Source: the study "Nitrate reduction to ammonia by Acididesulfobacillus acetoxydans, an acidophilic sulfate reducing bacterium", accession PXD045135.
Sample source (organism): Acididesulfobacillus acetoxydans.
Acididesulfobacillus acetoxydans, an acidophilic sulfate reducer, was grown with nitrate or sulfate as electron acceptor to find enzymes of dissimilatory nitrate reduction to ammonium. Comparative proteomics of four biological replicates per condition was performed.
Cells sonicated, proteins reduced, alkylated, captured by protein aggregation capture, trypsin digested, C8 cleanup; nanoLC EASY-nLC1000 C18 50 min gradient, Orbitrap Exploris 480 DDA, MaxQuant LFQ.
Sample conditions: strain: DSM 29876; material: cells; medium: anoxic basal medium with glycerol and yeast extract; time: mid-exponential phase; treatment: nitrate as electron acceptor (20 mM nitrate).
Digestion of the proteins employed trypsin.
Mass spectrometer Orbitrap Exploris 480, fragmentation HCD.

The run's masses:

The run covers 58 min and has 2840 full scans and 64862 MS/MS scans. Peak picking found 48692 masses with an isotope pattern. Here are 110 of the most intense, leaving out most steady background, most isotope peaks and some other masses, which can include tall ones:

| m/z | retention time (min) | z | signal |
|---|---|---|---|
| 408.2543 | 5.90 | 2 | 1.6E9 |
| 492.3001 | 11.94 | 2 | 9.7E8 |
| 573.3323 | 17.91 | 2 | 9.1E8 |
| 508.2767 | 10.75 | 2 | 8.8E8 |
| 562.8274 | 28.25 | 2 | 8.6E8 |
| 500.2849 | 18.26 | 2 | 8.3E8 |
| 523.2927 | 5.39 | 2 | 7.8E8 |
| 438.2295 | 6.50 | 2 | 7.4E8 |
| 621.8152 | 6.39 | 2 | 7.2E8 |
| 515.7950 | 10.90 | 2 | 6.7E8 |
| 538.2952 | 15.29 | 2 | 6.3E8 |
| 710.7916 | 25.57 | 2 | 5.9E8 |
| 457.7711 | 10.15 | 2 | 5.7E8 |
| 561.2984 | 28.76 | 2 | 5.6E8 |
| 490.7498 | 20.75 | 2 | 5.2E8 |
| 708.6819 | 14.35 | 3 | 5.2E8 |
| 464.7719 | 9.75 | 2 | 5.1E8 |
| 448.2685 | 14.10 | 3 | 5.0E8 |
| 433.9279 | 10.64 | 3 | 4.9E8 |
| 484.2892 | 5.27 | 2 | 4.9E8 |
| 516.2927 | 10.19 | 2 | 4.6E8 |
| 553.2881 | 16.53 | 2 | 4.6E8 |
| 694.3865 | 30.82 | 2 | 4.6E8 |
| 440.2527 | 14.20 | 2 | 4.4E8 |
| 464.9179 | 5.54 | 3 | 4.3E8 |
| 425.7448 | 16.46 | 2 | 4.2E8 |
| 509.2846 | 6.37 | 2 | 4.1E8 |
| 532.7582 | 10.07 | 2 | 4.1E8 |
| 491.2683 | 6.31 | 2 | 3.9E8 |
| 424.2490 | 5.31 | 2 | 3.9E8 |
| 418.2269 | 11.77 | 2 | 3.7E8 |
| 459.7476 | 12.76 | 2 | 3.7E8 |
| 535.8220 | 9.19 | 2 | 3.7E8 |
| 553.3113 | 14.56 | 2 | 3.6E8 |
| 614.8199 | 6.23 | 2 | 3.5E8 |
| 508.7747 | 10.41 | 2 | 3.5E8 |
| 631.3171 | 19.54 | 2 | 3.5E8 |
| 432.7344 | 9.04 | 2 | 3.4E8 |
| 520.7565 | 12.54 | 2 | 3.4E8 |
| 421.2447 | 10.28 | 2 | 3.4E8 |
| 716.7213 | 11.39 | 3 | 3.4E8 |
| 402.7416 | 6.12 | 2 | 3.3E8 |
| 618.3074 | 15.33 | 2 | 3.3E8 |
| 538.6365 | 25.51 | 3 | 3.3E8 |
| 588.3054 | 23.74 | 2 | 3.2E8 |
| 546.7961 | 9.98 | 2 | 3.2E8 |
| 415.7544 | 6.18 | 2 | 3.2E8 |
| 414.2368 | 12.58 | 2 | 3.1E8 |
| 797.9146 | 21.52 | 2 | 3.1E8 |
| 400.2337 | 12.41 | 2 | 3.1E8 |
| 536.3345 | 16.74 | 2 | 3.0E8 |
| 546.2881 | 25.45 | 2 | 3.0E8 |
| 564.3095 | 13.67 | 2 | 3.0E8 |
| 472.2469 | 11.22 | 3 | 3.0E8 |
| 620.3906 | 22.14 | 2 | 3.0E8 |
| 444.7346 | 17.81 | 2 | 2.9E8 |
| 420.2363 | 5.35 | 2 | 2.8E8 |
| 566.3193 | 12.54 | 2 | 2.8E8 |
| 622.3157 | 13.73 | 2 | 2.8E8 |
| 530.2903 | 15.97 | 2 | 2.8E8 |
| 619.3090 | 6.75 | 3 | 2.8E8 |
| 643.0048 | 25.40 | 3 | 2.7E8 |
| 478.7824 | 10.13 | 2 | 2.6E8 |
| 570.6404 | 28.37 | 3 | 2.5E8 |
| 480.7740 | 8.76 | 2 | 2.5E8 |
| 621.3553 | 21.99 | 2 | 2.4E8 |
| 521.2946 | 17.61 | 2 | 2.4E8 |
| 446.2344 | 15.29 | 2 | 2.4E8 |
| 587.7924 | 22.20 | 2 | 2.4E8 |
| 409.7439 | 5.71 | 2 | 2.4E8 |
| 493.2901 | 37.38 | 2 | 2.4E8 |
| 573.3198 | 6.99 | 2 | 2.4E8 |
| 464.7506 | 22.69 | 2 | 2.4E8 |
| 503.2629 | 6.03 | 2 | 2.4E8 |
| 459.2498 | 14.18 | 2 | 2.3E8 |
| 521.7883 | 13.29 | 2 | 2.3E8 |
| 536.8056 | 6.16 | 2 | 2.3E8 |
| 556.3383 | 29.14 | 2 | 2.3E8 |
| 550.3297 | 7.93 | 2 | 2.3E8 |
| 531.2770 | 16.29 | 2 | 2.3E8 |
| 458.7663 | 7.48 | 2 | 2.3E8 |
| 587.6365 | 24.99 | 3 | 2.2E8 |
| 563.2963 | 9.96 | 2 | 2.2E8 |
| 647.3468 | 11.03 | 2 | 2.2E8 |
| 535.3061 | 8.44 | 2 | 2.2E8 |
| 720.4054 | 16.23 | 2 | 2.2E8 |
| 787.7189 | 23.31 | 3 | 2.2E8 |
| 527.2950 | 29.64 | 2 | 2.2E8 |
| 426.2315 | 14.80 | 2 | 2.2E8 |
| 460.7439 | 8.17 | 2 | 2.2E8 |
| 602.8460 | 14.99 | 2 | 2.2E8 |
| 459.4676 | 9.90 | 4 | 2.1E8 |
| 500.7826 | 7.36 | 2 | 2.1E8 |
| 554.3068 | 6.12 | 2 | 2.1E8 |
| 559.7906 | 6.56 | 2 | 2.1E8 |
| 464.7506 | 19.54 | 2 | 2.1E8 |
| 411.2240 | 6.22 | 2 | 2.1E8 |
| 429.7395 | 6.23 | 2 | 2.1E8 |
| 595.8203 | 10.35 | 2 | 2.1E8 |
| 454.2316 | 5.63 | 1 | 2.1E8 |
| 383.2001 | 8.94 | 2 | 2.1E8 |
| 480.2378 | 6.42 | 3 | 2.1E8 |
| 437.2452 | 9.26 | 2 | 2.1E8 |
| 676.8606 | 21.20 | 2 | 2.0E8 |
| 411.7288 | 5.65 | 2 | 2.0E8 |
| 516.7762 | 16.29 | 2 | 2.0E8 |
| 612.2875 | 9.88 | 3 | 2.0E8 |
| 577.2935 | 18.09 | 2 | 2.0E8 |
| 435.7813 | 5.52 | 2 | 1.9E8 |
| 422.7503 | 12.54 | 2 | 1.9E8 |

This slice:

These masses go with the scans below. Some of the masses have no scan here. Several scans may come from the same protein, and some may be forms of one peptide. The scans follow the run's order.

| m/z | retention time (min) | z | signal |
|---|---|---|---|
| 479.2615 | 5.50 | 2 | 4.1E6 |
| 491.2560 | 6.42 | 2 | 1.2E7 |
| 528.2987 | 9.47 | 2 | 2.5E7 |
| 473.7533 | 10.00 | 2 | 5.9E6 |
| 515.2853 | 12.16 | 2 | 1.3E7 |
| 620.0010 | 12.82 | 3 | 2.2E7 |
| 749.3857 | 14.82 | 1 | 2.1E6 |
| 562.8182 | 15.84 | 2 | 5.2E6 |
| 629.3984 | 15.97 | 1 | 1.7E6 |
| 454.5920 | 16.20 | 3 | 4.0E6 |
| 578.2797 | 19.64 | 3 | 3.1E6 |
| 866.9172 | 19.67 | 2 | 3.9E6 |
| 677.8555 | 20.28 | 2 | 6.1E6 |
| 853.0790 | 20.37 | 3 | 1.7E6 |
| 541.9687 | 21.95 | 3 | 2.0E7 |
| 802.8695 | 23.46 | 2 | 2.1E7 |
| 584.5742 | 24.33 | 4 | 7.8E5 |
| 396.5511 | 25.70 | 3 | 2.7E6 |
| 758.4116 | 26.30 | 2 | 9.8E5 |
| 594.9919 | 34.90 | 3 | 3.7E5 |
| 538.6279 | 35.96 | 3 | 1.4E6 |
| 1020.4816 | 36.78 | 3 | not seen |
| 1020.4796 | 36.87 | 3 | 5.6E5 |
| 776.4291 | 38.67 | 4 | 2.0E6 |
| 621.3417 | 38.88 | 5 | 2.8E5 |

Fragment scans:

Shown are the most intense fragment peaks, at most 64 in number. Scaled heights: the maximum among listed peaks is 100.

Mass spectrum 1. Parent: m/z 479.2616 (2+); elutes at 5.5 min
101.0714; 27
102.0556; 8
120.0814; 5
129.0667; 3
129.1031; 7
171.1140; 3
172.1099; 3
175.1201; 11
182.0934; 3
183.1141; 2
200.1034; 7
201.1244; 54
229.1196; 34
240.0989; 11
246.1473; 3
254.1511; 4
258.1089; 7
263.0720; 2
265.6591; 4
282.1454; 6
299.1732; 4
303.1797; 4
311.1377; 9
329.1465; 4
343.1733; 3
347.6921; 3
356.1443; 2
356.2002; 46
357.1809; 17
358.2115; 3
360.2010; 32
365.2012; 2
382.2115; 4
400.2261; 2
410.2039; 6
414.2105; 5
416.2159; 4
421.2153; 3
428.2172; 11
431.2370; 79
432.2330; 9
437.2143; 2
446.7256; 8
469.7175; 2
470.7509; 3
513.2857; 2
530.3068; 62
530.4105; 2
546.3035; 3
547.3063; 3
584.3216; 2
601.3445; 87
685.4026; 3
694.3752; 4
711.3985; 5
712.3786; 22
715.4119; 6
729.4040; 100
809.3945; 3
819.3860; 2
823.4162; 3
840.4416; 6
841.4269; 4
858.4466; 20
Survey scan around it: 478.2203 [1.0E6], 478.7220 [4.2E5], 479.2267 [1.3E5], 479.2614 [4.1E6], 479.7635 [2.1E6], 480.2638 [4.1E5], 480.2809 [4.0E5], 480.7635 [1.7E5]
Peptide candidates:
  VEQAVAGQR, probability 0.99
From: Selenocysteine-specific elongation factor (DEACI_0437, A0A8S0W1S3)
Fragment annotation:
ion	m/z
y1	175.1201
y2	303.1797
y3	360.2010
y4	431.2370
y5	530.3068
y5 2+	265.6591
y6	601.3445
y7	729.4040
y8	858.4466
b2	229.1196
b3	357.1809
b4	428.2172
y3-NH3	343.1733
y4-NH3	414.2105
y5-NH3	513.2857
y6-NH3	584.3216
y7-NH3	712.3786
y8-H2O	840.4416
y8-NH3	841.4269
y8-NH3 2+	421.2153
b4-H2O	410.2039
a2	201.1244
precursor-NH3 2+	470.7509
int. AG	129.0667
int. AV	171.1140
int. QA-CO	172.1099
int. QA	200.1034
int. EQ-H2O	240.0989
int. EQ	258.1089
int. QAV	299.1732
int. EQA-H2O	311.1377
int. EQA	329.1465
imm(Q)	101.0714
imm(E)	102.0556

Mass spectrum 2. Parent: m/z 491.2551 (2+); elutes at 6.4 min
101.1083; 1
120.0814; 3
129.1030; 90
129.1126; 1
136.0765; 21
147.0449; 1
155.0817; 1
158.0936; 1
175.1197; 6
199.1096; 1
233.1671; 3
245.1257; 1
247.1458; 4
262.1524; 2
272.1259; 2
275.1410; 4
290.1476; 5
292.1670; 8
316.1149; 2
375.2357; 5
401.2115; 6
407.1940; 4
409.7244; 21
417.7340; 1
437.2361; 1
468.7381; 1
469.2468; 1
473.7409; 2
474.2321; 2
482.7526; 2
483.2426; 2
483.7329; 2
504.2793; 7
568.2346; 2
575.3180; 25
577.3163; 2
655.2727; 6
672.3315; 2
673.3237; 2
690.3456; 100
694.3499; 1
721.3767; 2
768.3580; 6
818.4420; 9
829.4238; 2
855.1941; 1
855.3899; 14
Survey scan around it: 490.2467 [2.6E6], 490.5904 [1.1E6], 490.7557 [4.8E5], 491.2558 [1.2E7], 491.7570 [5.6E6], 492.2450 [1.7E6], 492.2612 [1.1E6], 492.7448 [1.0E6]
Peptide candidates:
  YKDAELSR, probability 0.99
From: Selenocysteine-specific elongation factor (DEACI_0437, A0A8S0W1S3)
Fragment annotation:
ion	m/z
y1	175.1197
y2	262.1524
y3	375.2357
y4	504.2793
y5	575.3180
y6	690.3456
y7	818.4420
y7 2+	409.7244
b2	292.1670
b3	407.1940
y1-NH3	158.0936
y2-NH3	245.1257
y6-H2O	672.3315
y6-NH3	673.3237
y7-NH3 2+	401.2115
b2-NH3	275.1410
int. DAE	316.1149
imm(K)	101.1083
imm(R)	129.1126
imm(Y)	136.0765

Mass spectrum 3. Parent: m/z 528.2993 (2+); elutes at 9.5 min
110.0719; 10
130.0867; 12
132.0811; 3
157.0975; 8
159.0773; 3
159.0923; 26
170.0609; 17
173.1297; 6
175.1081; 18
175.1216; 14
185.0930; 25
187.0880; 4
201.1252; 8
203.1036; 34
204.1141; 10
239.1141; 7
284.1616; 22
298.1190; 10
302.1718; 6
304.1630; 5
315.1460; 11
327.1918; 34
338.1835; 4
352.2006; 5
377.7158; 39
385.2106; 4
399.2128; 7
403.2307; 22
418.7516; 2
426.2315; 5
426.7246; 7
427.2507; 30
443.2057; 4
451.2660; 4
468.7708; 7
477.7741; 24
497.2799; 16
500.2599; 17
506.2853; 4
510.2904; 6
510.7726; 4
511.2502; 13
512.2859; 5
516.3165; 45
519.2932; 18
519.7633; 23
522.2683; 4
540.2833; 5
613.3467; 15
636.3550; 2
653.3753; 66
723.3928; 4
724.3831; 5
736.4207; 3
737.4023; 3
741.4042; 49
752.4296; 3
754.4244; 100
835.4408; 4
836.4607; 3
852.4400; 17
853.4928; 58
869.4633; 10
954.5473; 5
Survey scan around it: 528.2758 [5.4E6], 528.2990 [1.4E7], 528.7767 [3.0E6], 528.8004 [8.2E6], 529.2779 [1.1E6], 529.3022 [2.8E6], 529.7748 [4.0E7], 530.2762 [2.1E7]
Peptide candidates:
  TTVTHLVER, probability 0.99
From: UDP-N-acetylmuramoyl-L-alanyl-D-glutamate--2,6-diaminopimelate ligase (murE, A0A8S0VYC2)
Fragment annotation:
ion	m/z
y1	175.1216
y2	304.1630
y3	403.2307
y4	516.3165
y5	653.3753
y5 2+	327.1918
y6	754.4244
y6 2+	377.7158
y7	853.4928
y7 2+	427.2507
y8	954.5473
y8 2+	477.7741
b2	203.1036
b3	302.1718
b5	540.2833
b7	752.4296
y5-NH3	636.3550
y6-H2O	736.4207
y6-NH3	737.4023
y7-NH3	836.4607
y8-H2O 2+	468.7708
b2-H2O	185.0930
b3-H2O	284.1616
b4-H2O	385.2106
b5-H2O	522.2683
a2	175.1081
a5	512.2859
precursor-H2O 2+	519.2932
int. TV-CO	173.1297
int. TV	201.1252
int. TH	239.1141
int. VTH	338.1835
int. THL	352.2006
int. VTHL	451.2660
imm(H)	110.0719
Looks chimeric with: WQQLTSHR/2 at m/z 528.27, with b2 315.1460, y3 399.2128, b3 443.2057, y4 500.2599, y5 613.3467, y6 741.4042, y7 869.4633

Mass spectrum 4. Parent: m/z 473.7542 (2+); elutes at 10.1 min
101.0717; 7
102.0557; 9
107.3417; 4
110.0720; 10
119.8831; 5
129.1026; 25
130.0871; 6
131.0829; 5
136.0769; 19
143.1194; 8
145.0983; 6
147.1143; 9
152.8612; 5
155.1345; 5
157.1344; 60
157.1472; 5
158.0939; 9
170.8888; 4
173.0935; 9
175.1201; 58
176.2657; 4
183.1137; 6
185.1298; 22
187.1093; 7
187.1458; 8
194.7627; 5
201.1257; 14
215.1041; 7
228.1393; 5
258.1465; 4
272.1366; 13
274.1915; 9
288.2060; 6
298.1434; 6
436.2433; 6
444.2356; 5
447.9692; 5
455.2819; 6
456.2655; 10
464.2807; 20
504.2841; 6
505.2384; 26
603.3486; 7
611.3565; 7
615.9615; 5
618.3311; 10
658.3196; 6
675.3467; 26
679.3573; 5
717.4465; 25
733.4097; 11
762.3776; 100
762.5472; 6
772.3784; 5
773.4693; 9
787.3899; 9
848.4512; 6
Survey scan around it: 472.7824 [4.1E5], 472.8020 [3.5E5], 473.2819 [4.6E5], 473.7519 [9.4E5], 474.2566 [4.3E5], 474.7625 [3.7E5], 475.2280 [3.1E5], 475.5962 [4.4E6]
Peptide candidates:
  ALSGINTDR, probability 0.99
From: Selenocysteine-specific elongation factor (DEACI_0437, A0A8S0W1S3)
Fragment annotation:
ion	m/z
y1	175.1201
y4	505.2384
y5	618.3311
y6	675.3467
y7	762.3776
b2	185.1298
y1-NH3	158.0939
y2-H2O	272.1366
y6-NH3	658.3196
a2	157.1344
int. LS-H2O	183.1137
int. LS	201.1257
int. LSG	258.1465

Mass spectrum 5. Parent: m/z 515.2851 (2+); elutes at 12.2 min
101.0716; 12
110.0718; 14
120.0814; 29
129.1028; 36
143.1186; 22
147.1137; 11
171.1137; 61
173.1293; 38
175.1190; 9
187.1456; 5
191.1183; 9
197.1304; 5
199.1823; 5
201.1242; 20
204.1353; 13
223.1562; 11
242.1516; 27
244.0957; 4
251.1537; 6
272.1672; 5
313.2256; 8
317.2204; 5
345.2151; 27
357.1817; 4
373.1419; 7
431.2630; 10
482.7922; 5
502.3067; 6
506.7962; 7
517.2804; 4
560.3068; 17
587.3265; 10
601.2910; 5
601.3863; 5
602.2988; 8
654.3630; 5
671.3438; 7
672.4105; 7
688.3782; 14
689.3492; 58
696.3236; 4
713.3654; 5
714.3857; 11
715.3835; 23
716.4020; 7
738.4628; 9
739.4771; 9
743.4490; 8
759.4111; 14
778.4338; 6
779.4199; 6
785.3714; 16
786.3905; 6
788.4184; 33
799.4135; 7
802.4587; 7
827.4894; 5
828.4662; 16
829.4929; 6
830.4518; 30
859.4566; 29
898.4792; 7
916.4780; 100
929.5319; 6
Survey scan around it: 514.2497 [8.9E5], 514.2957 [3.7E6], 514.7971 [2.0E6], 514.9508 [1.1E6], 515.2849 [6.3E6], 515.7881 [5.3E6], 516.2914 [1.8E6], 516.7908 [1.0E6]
Peptide candidates:
  IGAVEENIGK, probability 0.99
From: 4-hydroxybutyrate coenzyme A transferase (DEACI_1118, A0A8S0Y2A6)
Fragment annotation:
ion	m/z
y1	147.1137
y2	204.1353
y3	317.2204
y4	431.2630
y5	560.3068
y6	689.3492
y7	788.4184
y8	859.4566
y9	916.4780
b2	171.1137
b3	242.1516
y1-H2O	129.1028
y6-H2O	671.3438
b7-NH3	696.3236
a2	143.1186
int. EN	244.0957
int. ENI	357.1817

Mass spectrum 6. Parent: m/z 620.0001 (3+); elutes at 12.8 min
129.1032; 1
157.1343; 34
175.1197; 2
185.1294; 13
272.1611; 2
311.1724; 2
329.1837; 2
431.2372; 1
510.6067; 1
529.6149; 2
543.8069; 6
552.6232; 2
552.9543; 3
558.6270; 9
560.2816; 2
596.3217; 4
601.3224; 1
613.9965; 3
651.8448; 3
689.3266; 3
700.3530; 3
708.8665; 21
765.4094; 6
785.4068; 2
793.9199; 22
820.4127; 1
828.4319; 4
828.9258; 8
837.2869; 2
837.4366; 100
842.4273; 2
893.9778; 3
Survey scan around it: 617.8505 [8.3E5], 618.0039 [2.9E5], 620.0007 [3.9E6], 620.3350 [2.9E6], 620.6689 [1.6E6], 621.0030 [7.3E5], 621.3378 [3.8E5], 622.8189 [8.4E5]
Peptide candidates:
  ALSGINTDRLKEEQQR, probability 0.99
From: Selenocysteine-specific elongation factor (DEACI_0437, A0A8S0W1S3)
Fragment annotation:
ion	m/z
y1	175.1197
y3	431.2372
y4	560.2816
y5	689.3266
y8 2+	543.8069
y9 2+	601.3224
y10 2+	651.8448
y11 2+	708.8665
y12 2+	765.4094
y13 2+	793.9199
y13 3+	529.6149
y14 2+	837.4366
y14 3+	558.6270
y15 2+	893.9778
y15 3+	596.3217
b2	185.1294
b3	272.1611
b4	329.1837
y11-NH3 2+	700.3530
y13-NH3 2+	785.4068
y14-H2O 2+	828.4319
y14-NH3 2+	828.9258
b4-H2O	311.1724
a2	157.1343
precursor-H2O 3+	613.9965

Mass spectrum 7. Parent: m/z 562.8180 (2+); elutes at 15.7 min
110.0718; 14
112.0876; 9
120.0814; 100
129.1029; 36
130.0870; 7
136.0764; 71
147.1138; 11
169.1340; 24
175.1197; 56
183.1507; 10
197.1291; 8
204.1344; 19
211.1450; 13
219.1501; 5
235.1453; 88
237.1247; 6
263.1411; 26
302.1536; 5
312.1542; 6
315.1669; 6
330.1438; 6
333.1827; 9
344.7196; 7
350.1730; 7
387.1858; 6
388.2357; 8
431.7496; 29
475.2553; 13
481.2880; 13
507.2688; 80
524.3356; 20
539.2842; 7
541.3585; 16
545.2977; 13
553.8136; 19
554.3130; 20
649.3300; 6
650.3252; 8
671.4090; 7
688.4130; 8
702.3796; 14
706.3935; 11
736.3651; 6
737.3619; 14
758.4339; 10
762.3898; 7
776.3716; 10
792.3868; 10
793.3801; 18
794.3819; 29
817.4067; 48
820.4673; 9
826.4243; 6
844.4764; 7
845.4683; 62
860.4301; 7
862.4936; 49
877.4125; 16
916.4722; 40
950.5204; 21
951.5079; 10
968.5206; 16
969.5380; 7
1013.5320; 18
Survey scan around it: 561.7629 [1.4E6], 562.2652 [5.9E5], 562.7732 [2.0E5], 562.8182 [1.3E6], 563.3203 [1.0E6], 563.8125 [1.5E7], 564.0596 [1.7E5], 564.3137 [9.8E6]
Peptide candidates:
  YVSSFPLRR, probability 0.99
From: Selenocysteine-specific elongation factor (DEACI_0437, A0A8S0W1S3)
Fragment annotation:
ion	m/z
y1	175.1197
y4	541.3585
y5 2+	344.7196
y6 2+	388.2357
y7	862.4936
y7 2+	431.7496
y8 2+	481.2880
b2	263.1411
b3	350.1730
b8	950.5204
y4-NH3	524.3356
y5-NH3	671.4090
y6-NH3	758.4339
y7-H2O	844.4764
y7-NH3	845.4683
a2	235.1453
precursor-H2O 2+	553.8136
precursor-NH3 2+	554.3130
imm(R-NH3)	112.0876
imm(F)	120.0814
imm(Y)	136.0764
Looks chimeric with: LPVDNLAQEK/2 at m/z 563.81, with y1 147.1138, b2 211.1450, y4 475.2553, b5 539.2842, y6 702.3796, y7 817.4067, y8 916.4722, y9 1013.5320

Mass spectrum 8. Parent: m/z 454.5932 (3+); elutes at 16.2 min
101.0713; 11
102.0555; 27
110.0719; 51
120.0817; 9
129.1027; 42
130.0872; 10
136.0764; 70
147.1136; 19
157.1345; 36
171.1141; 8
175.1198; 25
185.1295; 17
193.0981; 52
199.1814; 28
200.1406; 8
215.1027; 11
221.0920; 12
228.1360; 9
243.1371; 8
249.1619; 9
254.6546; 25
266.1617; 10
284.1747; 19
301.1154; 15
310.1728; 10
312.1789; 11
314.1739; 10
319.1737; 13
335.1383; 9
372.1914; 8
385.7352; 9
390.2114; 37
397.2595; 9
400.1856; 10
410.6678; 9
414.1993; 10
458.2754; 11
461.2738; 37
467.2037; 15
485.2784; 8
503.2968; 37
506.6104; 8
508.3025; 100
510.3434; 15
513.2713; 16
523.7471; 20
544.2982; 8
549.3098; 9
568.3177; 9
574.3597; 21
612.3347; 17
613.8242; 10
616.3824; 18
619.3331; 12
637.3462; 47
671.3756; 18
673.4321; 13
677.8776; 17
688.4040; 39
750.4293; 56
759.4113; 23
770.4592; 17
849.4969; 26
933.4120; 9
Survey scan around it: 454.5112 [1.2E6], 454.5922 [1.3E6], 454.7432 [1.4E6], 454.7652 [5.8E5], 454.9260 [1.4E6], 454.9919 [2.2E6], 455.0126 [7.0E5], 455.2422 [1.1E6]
Peptide candidates:
  LGQDVVIEPVHR, probability 0.99
From: Selenocysteine-specific elongation factor (DEACI_0437, A0A8S0W1S3)
Fragment annotation:
ion	m/z
y1	175.1198
y2	312.1789
y4	508.3025
y4 2+	254.6546
y5	637.3462
y5 2+	319.1737
y6	750.4293
y7	849.4969
b2	171.1141
b4	414.1993
b5	513.2713
b6	612.3347
y5-H2O	619.3331
y5-H2O 2+	310.1728
int. GQD	301.1154
int. DVV	314.1739
int. GQDV	400.1856
imm(Q)	101.0713
imm(E)	102.0555
imm(H)	110.0719

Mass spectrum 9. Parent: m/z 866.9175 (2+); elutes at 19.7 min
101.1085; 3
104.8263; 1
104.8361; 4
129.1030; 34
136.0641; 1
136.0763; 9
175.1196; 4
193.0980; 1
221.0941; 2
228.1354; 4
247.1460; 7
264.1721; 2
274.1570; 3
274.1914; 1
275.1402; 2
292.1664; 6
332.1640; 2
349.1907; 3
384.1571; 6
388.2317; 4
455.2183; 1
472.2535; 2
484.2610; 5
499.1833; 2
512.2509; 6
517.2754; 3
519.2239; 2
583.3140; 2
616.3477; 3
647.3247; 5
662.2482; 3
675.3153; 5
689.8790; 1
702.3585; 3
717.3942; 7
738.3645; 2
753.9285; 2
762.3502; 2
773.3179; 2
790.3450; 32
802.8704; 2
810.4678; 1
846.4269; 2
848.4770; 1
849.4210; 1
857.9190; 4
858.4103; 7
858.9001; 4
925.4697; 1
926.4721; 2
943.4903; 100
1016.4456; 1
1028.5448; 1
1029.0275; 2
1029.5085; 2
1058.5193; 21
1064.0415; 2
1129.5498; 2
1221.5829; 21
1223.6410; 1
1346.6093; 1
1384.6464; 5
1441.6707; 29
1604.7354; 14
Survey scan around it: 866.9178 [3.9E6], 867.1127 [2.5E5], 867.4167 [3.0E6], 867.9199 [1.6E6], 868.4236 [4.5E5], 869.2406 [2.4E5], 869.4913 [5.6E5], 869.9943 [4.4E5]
Peptide candidates:
  KYGYYDPETVENVR, probability 0.99
From: 4-hydroxybutyrate coenzyme A transferase (DEACI_1118, A0A8S0Y2A6)
Fragment annotation:
ion	m/z
y1	175.1196
y2	274.1914
y3	388.2317
y4	517.2754
y5	616.3477
y6	717.3942
y7	846.4269
y8	943.4903
y8 2+	472.2535
y9	1058.5193
y10	1221.5829
y11	1384.6464
y12	1441.6707
y13	1604.7354
y13 2+	802.8704
b2	292.1664
b3	349.1907
b4	512.2509
b5	675.3153
b6	790.3450
b8	1016.4456
y8-H2O	925.4697
y8-NH3	926.4721
b2-H2O	274.1570
b2-NH3	275.1402
b3-NH3	332.1640
b6-NH3	773.3179
a1	101.1085
a2	264.1721
a4	484.2610
a5	647.3247
a6	762.3502
precursor-H2O 2+	857.9190
precursor-NH3 2+	858.4103
int. YG-CO	193.0980
int. YG	221.0941
int. YGY	384.1571
int. GYYD	499.1833
imm(Y)	136.0763

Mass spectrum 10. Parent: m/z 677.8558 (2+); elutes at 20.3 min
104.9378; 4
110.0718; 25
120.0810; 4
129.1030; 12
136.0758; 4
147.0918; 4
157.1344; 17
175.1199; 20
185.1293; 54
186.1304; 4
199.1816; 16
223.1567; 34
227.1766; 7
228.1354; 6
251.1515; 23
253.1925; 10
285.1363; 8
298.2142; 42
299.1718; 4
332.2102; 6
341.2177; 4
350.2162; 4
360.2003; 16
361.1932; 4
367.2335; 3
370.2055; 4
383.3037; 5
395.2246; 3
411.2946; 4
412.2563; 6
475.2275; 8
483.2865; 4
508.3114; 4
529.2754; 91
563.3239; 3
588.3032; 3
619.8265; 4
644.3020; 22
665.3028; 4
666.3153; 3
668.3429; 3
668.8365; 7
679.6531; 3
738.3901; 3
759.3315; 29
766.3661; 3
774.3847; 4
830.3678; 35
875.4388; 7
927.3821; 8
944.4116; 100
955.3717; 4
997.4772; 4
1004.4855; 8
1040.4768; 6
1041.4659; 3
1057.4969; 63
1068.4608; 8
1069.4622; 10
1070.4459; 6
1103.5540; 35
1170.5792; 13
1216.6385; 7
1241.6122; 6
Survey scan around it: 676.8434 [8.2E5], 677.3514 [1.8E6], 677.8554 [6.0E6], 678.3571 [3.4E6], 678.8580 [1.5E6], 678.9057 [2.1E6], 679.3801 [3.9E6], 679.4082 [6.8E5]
Peptide candidates:
  IAIINADDPAADR, probability 0.99
From: UDP-N-acetylmuramoyl-L-alanyl-D-glutamate--2,6-diaminopimelate ligase (murE, A0A8S0VYC2)
Fragment annotation:
ion	m/z
y1	175.1199
y5	529.2754
y6	644.3020
y7	759.3315
y8	830.3678
y9	944.4116
y10	1057.4969
y11	1170.5792
y12	1241.6122
b2	185.1293
b3	298.2142
b4	411.2946
y9-NH3	927.3821
y10-NH3	1040.4768
b5-NH3	508.3114
a2	157.1344
a4	383.3037
int. II-CO	199.1816
int. II	227.1766
int. IN	228.1354
int. INA	299.1718
int. IIN	341.2177
int. AIIN	412.2563
b2 M+1	186.1304

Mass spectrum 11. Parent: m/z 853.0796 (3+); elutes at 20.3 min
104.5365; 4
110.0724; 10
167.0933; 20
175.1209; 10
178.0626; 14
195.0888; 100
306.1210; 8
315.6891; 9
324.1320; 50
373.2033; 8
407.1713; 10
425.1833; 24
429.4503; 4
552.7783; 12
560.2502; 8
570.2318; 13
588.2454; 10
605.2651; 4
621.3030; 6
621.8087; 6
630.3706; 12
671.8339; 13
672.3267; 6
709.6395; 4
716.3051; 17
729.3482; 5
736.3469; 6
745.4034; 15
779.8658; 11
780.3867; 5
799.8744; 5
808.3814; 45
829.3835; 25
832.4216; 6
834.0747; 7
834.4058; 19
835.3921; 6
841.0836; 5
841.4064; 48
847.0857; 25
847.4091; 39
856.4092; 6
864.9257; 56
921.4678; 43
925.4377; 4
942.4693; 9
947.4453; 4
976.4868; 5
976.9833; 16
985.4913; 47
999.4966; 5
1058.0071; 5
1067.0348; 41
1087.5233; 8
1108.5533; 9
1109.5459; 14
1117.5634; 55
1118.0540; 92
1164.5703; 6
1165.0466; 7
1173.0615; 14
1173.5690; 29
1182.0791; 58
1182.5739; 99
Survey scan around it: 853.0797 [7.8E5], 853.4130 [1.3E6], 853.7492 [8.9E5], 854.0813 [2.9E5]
Peptide candidates:
  GHETYQIIGSETHPFDDREVAR, probability 0.99
From: UDP-N-acetylmuramoyl-L-alanyl-D-glutamate--2,6-diaminopimelate ligase (murE, A0A8S0VYC2)
Fragment annotation:
ion	m/z
y1	175.1209
y5	630.3706
y5 2+	315.6891
y6	745.4034
y6 2+	373.2033
y9 2+	552.7783
y10 2+	621.3030
y11 2+	671.8339
y12 2+	736.3469
y13 2+	779.8658
y14 2+	808.3814
y15 2+	864.9257
y16 2+	921.4678
y17 2+	985.4913
y18 2+	1067.0348
y19 2+	1117.5634
y20 2+	1182.0791
y21 3+	834.0747
b2	195.0888
b3	324.1320
b4	425.1833
b5	588.2454
b6	716.3051
b7	829.3835
b8	942.4693
b9	999.4966
y9-NH3	1087.5233
y14-NH3 2+	799.8744
y15-NH3 2+	856.4092
y17-H2O 2+	976.4868
y17-NH3 2+	976.9833
y19-H2O 2+	1108.5533
y20-H2O 2+	1173.0615
y20-NH3 2+	1173.5690
b3-H2O	306.1210
b4-H2O	407.1713
b5-H2O	570.2318
b8-NH3	925.4377
a2	167.0933
a5	560.2502
precursor-H2O 3+	847.0857
precursor-NH3 3+	847.4091
imm(H)	110.0724
y10 2+ M+1	621.8087
y21 3+ M+1	834.4058
y20 2+ M+1	1182.5739

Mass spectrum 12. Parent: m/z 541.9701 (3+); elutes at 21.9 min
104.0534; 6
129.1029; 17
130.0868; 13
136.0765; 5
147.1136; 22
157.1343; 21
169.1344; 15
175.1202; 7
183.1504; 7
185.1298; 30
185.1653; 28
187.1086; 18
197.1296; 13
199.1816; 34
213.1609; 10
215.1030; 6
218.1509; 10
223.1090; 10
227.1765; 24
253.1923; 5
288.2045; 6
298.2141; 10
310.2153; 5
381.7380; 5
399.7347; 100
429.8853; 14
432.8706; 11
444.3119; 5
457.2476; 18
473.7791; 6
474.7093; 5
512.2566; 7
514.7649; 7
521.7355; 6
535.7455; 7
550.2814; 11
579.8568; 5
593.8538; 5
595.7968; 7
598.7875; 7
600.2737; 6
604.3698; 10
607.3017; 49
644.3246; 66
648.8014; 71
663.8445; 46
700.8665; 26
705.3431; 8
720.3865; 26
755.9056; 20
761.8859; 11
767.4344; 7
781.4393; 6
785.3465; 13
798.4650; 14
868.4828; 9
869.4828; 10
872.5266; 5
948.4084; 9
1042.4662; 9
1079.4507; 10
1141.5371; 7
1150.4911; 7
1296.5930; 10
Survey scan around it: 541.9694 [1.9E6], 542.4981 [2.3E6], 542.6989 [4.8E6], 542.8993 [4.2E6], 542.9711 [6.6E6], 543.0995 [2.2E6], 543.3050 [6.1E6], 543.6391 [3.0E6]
Relative to scan 10, this peptide measures about 269.19 Da heavier. Shared peaks include scan 10's b2, b3 and y1. Moved by the same mass: scan 10's y5 to 798.4650 (y7 here).
Peptide candidates:
  IAIINADDPAADRLR, probability 0.99
From: UDP-N-acetylmuramoyl-L-alanyl-D-glutamate--2,6-diaminopimelate ligase (murE, A0A8S0VYC2)
Fragment annotation:
ion	m/z
y1	175.1202
y2	288.2045
y3	444.3119
y7	798.4650
y7 2+	399.7347
y8 2+	457.2476
y9 2+	514.7649
y10 2+	550.2814
y11 2+	607.3017
y12 2+	663.8445
y13 2+	720.3865
y14 2+	755.9056
b2	185.1298
b3	298.2141
y7-NH3	781.4393
y11-NH3 2+	598.7875
a2	157.1343

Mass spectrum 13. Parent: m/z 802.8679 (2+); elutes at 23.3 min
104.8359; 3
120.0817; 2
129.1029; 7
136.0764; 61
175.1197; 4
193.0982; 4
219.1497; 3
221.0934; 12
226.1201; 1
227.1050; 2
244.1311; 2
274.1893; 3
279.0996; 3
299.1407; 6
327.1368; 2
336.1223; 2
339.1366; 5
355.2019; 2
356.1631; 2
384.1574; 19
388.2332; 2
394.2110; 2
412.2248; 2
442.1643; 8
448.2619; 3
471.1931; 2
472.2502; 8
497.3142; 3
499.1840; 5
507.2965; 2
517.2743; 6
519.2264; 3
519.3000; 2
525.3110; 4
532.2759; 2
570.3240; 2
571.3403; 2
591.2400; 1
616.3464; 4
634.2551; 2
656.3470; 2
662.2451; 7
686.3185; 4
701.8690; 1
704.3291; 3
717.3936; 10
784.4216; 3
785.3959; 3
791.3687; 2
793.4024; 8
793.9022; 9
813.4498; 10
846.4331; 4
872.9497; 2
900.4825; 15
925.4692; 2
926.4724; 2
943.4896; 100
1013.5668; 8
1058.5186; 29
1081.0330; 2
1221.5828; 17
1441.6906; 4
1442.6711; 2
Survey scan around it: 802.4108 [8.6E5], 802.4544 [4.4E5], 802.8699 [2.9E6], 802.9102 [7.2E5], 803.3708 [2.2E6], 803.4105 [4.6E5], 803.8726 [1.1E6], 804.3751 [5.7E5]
Against scan 9, this peptide measures about 128.10 Da lighter. The peaks in common include scan 9's y4, y5, y6, y7, y8, y8 2+, y9 and y10. Shifted by that mass: that scan's b3 to 221.0934 (b2 here), b4 to 384.1574 (b3 here), b6 to 662.2451 (b5 here).
Peptide candidates:
  YGYYDPETVENVR, probability 0.99
From: 4-hydroxybutyrate coenzyme A transferase (DEACI_1118, A0A8S0Y2A6)
Fragment annotation:
ion	m/z
y1	175.1197
y2	274.1893
y3	388.2332
y4	517.2743
y5	616.3464
y6	717.3936
y7	846.4331
y8	943.4896
y8 2+	472.2502
y9	1058.5186
y10	1221.5828
b2	221.0934
b3	384.1574
b5	662.2451
y8-NH3	926.4724
a2	193.0982
a3	356.1631
a5	634.2551
int. PE	227.1050
int. YD	279.0996
int. YY-CO	299.1407
int. YY	327.1368
int. YYD	442.1643
int. GYYD	499.1840
imm(Y)	136.0764

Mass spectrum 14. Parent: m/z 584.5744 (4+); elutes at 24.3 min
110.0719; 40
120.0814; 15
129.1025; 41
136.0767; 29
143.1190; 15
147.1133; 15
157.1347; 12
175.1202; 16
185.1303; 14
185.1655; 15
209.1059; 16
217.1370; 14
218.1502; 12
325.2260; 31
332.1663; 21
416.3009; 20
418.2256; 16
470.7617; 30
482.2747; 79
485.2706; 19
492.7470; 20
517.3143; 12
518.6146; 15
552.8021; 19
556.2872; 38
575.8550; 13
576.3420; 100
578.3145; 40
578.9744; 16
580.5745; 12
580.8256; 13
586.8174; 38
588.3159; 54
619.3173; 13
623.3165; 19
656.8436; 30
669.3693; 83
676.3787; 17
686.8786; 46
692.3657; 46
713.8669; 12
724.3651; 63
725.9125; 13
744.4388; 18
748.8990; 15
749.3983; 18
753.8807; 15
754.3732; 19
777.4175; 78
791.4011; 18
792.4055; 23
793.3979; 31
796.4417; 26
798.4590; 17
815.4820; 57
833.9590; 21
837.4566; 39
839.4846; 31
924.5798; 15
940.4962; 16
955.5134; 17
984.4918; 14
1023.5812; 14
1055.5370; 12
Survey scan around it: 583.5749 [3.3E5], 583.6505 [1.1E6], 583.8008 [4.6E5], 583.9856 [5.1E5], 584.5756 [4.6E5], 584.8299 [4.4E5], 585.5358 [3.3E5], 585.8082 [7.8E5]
Peptide candidates:
  QRAEALIGIAHPDFREDLRK, probability 0.99
From: 4-hydroxybutyrate coenzyme A transferase (DEACI_1118, A0A8S0Y2A6)
Fragment annotation:
ion	m/z
y1	147.1133
y3	416.3009
y7 2+	482.2747
y9 2+	588.3159
y10 2+	656.8436
y11 2+	692.3657
y12 2+	748.8990
y13 2+	777.4175
y13 3+	518.6146
y14 2+	833.9590
b5	556.2872
b6	669.3693
b8	839.4846
b11 2+	580.8256
b13 2+	686.8786
y1-H2O	129.1025
y6-H2O	798.4590
imm(H)	110.0719
imm(F)	120.0814
y12 2+ M+1	749.3983

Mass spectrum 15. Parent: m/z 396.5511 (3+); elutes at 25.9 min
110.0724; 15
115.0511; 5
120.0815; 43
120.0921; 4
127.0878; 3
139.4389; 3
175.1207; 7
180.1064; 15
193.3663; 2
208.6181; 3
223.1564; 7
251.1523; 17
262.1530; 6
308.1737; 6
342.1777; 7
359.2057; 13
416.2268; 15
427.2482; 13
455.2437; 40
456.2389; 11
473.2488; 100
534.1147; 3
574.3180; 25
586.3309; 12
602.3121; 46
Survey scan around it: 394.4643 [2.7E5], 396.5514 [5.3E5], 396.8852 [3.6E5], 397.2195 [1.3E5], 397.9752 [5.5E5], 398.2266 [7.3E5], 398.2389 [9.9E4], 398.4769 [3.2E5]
Peptide candidates:
  HLGFFLGGPSR, probability 0.99
From: 4-hydroxybutyrate coenzyme A transferase (DEACI_1118, A0A8S0Y2A6)
Fragment annotation:
ion	m/z
y1	175.1207
y2	262.1530
y3	359.2057
y3 2+	180.1064
y4	416.2268
y4 2+	208.6181
y5	473.2488
y6	586.3309
b2	251.1523
b3	308.1737
b4	455.2437
b5	602.3121
y3-NH3	342.1777
a2	223.1564
a4	427.2482
a5	574.3180
int. GG	115.0511
imm(H)	110.0724
imm(F)	120.0815

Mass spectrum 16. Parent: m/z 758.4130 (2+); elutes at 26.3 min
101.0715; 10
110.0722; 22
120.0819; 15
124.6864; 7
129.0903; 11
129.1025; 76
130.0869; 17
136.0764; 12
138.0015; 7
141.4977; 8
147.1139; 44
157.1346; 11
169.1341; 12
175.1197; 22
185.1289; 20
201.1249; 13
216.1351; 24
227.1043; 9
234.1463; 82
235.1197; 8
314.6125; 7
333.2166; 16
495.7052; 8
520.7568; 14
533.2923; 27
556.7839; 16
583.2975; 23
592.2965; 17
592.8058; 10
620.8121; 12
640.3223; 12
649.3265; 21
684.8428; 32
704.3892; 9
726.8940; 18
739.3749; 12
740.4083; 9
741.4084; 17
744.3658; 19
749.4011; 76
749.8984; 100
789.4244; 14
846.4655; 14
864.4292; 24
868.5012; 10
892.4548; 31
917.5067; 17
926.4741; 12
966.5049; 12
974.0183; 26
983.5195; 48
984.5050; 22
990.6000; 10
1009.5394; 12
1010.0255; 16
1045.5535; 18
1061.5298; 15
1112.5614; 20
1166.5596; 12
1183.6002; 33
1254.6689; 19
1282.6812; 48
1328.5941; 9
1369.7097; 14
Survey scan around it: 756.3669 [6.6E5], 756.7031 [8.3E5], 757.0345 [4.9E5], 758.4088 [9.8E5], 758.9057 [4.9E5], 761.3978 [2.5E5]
Peptide candidates:
  QEIDRILDEAVSK, probability 0.99
From: Selenocysteine-specific elongation factor (DEACI_0437, A0A8S0W1S3)
Fragment annotation:
ion	m/z
y1	147.1139
y2	234.1463
y3	333.2166
y5	533.2923
b7	868.5012
b8	983.5195
b9	1112.5614
b9 2+	556.7839
b10	1183.6002
b10 2+	592.2965
b11	1282.6812
b12	1369.7097
y1-H2O	129.1025
y1-NH3	130.0869
y2-H2O	216.1351
y7-NH3	744.3658
b8-NH3	966.5049
b10-NH3	1166.5596
b10-H2O 2+	583.2975
a1	101.0715
a11	1254.6689
precursor-H2O 2+	749.4011
precursor-NH3 2+	749.8984

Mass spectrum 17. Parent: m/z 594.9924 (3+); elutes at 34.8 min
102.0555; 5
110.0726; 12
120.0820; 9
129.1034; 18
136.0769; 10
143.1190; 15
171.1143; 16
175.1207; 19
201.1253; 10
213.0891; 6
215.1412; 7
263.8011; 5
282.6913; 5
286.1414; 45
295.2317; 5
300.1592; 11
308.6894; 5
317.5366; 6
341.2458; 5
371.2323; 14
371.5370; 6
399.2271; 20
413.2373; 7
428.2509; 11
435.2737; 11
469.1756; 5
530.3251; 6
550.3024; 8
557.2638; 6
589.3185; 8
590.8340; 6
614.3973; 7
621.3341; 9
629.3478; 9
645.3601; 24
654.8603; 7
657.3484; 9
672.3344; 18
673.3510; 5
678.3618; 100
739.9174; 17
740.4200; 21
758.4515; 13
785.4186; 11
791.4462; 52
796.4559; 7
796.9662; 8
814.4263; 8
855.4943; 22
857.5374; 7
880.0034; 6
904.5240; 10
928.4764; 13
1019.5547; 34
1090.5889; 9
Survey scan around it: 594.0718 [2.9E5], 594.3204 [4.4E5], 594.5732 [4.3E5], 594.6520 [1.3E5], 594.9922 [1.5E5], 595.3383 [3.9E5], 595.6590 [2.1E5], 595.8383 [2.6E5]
Peptide candidates:
  LRLMDQGNPLDLLER, probability 0.99
From: Selenocysteine-specific elongation factor (DEACI_0437, A0A8S0W1S3)
Fragment annotation:
ion	m/z
y1	175.1207
y4	530.3251
y5	645.3601
y6	758.4515
y7	855.4943
y7 2+	428.2509
b5	629.3478
b7	814.4263
b8	928.4764
y3-H2O	399.2271
y6-H2O	740.4200
precursor-NH3 3+	589.3185
imm(E)	102.0555

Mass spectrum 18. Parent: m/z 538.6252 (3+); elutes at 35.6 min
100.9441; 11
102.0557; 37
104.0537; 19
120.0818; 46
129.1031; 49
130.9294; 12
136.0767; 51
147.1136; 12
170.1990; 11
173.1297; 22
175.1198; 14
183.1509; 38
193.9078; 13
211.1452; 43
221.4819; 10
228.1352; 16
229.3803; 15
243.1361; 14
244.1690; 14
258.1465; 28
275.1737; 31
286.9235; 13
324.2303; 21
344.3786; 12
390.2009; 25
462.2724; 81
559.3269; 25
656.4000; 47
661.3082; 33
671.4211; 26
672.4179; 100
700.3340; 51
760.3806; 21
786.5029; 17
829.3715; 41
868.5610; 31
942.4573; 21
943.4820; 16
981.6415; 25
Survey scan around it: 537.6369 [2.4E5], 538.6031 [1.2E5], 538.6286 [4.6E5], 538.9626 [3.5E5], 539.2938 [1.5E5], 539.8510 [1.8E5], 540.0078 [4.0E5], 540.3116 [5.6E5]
Peptide candidates:
  KYAVPLLEYFDQK, probability 0.99
From: Selenocysteine-specific elongation factor (DEACI_0437, A0A8S0W1S3)
Fragment annotation:
ion	m/z
y1	147.1136
y2	275.1737
y3	390.2009
y5	700.3340
y6	829.3715
y7	942.4573
b4	462.2724
b5	559.3269
b6	672.4179
y1-H2O	129.1031
y2-NH3	258.1465
int. PL-CO	183.1509
int. PL	211.1452
int. LE	243.1361
int. PLL	324.2303
imm(E)	102.0557
imm(F)	120.0818
imm(Y)	136.0767

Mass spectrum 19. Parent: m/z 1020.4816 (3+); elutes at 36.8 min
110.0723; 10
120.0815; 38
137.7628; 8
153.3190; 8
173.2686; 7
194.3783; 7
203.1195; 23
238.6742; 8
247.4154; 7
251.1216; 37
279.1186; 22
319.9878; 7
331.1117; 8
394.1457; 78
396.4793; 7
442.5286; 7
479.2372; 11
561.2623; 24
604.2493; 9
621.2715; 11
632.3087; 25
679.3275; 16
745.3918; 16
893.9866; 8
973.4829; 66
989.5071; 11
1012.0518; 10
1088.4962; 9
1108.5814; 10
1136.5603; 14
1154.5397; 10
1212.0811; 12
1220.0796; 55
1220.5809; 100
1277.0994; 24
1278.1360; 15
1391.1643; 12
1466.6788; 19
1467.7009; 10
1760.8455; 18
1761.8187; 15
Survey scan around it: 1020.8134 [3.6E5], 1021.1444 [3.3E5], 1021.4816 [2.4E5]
Peptide candidates:
  FMDLNPALEMHPVNFTNDPMLAGQNDK, probability 0.90
From: 4-hydroxybutyrate coenzyme A transferase (DEACI_1118, A0A8S0Y2A6)
Fragment annotation:
ion	m/z
y5	561.2623
y6	632.3087
y7	745.3918
y9	973.4829
y10	1088.4962
y16	1760.8455
y22 2+	1220.0796
y23 2+	1277.0994
y25 2+	1391.1643
b2	279.1186
b3	394.1457
b5	621.2715
b5-NH3	604.2493
a2	251.1216
int. PALEMH	679.3275
imm(H)	110.0723
imm(F)	120.0815
y22 2+ M+1	1220.5809

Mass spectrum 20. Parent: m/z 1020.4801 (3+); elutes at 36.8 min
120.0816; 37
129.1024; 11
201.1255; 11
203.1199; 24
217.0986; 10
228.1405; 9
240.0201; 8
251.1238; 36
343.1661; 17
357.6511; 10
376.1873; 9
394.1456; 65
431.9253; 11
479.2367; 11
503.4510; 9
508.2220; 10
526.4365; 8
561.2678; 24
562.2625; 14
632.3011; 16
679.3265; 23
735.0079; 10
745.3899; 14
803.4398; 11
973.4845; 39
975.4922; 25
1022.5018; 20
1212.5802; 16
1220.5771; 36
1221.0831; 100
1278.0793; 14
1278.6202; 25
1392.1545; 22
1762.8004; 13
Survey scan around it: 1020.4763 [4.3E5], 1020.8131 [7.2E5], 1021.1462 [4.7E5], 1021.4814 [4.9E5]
Same precursor as scan 19 and at about the same time. The peaks in common include that scan's b3, y5, y6, y7 and y9.
Peptide candidates:
  FMDLNPALEMHPVNFTNDPMLAGQNDK, probability 0.60
From: 4-hydroxybutyrate coenzyme A transferase (DEACI_1118, A0A8S0Y2A6), if the peptide is right
Fragment annotation:
ion	m/z
y3	376.1873
y5	561.2678
y6	632.3011
y7	745.3899
y9	973.4845
b3	394.1456
y1-H2O	129.1024
a2	251.1238
int. DLN	343.1661
int. PALEMH	679.3265
imm(F)	120.0816

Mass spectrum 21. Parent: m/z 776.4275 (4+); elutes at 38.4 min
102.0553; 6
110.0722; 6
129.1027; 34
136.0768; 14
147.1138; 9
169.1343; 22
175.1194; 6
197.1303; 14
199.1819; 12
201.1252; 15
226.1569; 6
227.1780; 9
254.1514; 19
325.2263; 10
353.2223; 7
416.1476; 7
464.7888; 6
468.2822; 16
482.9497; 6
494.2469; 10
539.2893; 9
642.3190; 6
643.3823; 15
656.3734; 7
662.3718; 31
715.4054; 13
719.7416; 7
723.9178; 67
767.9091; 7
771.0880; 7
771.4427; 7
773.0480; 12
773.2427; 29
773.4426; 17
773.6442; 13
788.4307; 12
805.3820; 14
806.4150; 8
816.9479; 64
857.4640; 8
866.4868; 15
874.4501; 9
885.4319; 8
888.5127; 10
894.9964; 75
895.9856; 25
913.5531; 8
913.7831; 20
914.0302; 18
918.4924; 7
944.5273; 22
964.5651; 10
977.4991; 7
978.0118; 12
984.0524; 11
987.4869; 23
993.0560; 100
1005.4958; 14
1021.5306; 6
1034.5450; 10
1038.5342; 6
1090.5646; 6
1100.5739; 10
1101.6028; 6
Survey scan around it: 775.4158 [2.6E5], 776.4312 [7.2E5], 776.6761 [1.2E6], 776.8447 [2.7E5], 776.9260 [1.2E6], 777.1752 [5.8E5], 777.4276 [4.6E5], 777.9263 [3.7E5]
Peptide candidates:
  LIQDGDYISIPVGVGEPPALLTALSDHRR, probability 0.90
From: 4-hydroxybutyrate coenzyme A transferase (DEACI_1118, A0A8S0Y2A6)
Fragment annotation:
ion	m/z
y1	175.1194
y3	468.2822
y13 2+	723.9178
y13 3+	482.9497
y14 2+	788.4307
y15 2+	816.9479
y16 2+	866.4868
y17 2+	894.9964
y18 2+	944.5273
y19 2+	993.0560
y19 3+	662.3718
b2	227.1780
b6	642.3190
b7	805.3820
b9	1005.4958
y13-NH3 2+	715.4054
y16-H2O 2+	857.4640
y19-H2O 2+	984.0524
b9-H2O	987.4869
b10-H2O	1100.5739
a2	199.1819
a9	977.4991
int. PV-CO	169.1343
int. PV	197.1303
int. IS	201.1252
int. PVG	254.1514
int. PVGV	353.2223
int. QDGD	416.1476
int. PVGVGE	539.2893
imm(E)	102.0553
imm(H)	110.0722
imm(Y)	136.0768

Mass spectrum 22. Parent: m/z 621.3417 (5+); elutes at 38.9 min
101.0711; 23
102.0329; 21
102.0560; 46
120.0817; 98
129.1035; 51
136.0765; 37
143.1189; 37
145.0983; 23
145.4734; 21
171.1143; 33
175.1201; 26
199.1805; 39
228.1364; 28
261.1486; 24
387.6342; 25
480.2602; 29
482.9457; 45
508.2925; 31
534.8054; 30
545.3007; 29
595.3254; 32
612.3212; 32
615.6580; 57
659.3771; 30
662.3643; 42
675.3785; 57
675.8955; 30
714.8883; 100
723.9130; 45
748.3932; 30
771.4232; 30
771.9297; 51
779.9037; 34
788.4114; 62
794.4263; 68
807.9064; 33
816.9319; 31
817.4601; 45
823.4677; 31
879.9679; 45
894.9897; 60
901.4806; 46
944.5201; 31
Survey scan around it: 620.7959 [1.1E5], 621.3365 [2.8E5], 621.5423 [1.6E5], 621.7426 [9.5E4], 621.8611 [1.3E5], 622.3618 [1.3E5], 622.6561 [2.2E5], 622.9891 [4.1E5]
Same neutral mass as scan 21, at another charge and at about the same time. Shared peaks include scan 21's y1, y13 2+, y13 3+, y15 2+, y17 2+, y18 2+ and y19 3+.
Peptide candidates:
  LIQDGDYISIPVGVGEPPALLTALSDHRR, probability 0.90
From: 4-hydroxybutyrate coenzyme A transferase (DEACI_1118, A0A8S0Y2A6)
Fragment annotation:
ion	m/z
y1	175.1201
y9 2+	534.8054
y12 2+	675.3785
y13 2+	723.9130
y13 3+	482.9457
y15 2+	816.9319
y17 2+	894.9897
y18 2+	944.5201
y19 3+	662.3643
a2	199.1805
imm(Q)	101.0711
imm(E)	102.0560
imm(Y)	136.0765

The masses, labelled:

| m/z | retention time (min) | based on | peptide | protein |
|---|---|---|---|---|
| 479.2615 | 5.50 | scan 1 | VEQAVAGQR | Selenocysteine-specific elongation factor (A0A8S0W1S3) |
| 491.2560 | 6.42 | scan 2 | YKDAELSR | Selenocysteine-specific elongation factor (A0A8S0W1S3) |
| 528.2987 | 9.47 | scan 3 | TTVTHLVER | murE |
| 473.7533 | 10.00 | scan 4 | ALSGINTDR | Selenocysteine-specific elongation factor (A0A8S0W1S3) |
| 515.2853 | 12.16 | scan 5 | IGAVEENIGK | 4-hydroxybutyrate coenzyme A transferase (A0A8S0Y2A6) |
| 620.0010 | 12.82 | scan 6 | ALSGINTDRLKEEQQR | Selenocysteine-specific elongation factor (A0A8S0W1S3) |
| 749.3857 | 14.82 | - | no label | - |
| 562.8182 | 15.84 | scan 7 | YVSSFPLRR | Selenocysteine-specific elongation factor (A0A8S0W1S3) |
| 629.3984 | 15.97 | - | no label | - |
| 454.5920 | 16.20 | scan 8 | LGQDVVIEPVHR | Selenocysteine-specific elongation factor (A0A8S0W1S3) |
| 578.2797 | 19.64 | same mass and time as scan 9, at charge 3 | KYGYYDPETVENVR | 4-hydroxybutyrate coenzyme A transferase (A0A8S0Y2A6) |
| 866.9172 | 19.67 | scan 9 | KYGYYDPETVENVR | 4-hydroxybutyrate coenzyme A transferase (A0A8S0Y2A6) |
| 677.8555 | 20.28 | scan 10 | IAIINADDPAADR | murE |
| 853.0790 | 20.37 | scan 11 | GHETYQIIGSETHPFDDREVAR | murE |
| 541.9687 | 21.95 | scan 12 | IAIINADDPAADRLR | murE |
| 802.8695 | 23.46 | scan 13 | YGYYDPETVENVR | 4-hydroxybutyrate coenzyme A transferase (A0A8S0Y2A6) |
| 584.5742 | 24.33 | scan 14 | QRAEALIGIAHPDFREDLRK | 4-hydroxybutyrate coenzyme A transferase (A0A8S0Y2A6) |
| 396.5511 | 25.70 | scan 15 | HLGFFLGGPSR | 4-hydroxybutyrate coenzyme A transferase (A0A8S0Y2A6) |
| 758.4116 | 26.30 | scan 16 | QEIDRILDEAVSK | Selenocysteine-specific elongation factor (A0A8S0W1S3) |
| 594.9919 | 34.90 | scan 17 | LRLMDQGNPLDLLER | Selenocysteine-specific elongation factor (A0A8S0W1S3) |
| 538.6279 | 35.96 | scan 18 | KYAVPLLEYFDQK | Selenocysteine-specific elongation factor (A0A8S0W1S3) |
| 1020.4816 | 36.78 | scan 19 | FMDLNPALEMHPVNFTNDPMLAGQNDK | 4-hydroxybutyrate coenzyme A transferase (A0A8S0Y2A6) |
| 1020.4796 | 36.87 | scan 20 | FMDLNPALEMHPVNFTNDPMLAGQNDK (uncertain) | 4-hydroxybutyrate coenzyme A transferase (A0A8S0Y2A6), if the peptide is right |
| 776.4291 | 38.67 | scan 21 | LIQDGDYISIPVGVGEPPALLTALSDHRR | 4-hydroxybutyrate coenzyme A transferase (A0A8S0Y2A6) |
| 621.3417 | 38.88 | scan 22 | LIQDGDYISIPVGVGEPPALLTALSDHRR | 4-hydroxybutyrate coenzyme A transferase (A0A8S0Y2A6) |

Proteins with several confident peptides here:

- Scans 1, 2, 4, 6, 7, 8, 16, 17 and 18: 9 peptides of Selenocysteine-specific elongation factor (DEACI_0437, A0A8S0W1S3). These scans cover residues 24-39, 164-176, 210-221, 235-243, 366-388, 454-462 and 606-618 of its 631 residues.
- Scans 3, 10, 11 and 12: 4 peptides of UDP-N-acetylmuramoyl-L-alanyl-D-glutamate--2,6-diaminopimelate ligase (murE, A0A8S0VYC2). These scans cover residues 123-131, 242-256 and 465-486 of its 502 residues.
- Scans 5, 9, 13, 14, 15, 19, 21 and 22: 7 peptides of 4-hydroxybutyrate coenzyme A transferase (DEACI_1118, A0A8S0Y2A6). These scans cover residues 21-49, 64-88, 192-201, 280-306 and 405-424 of its 432 residues. Scan 20 may belong here too.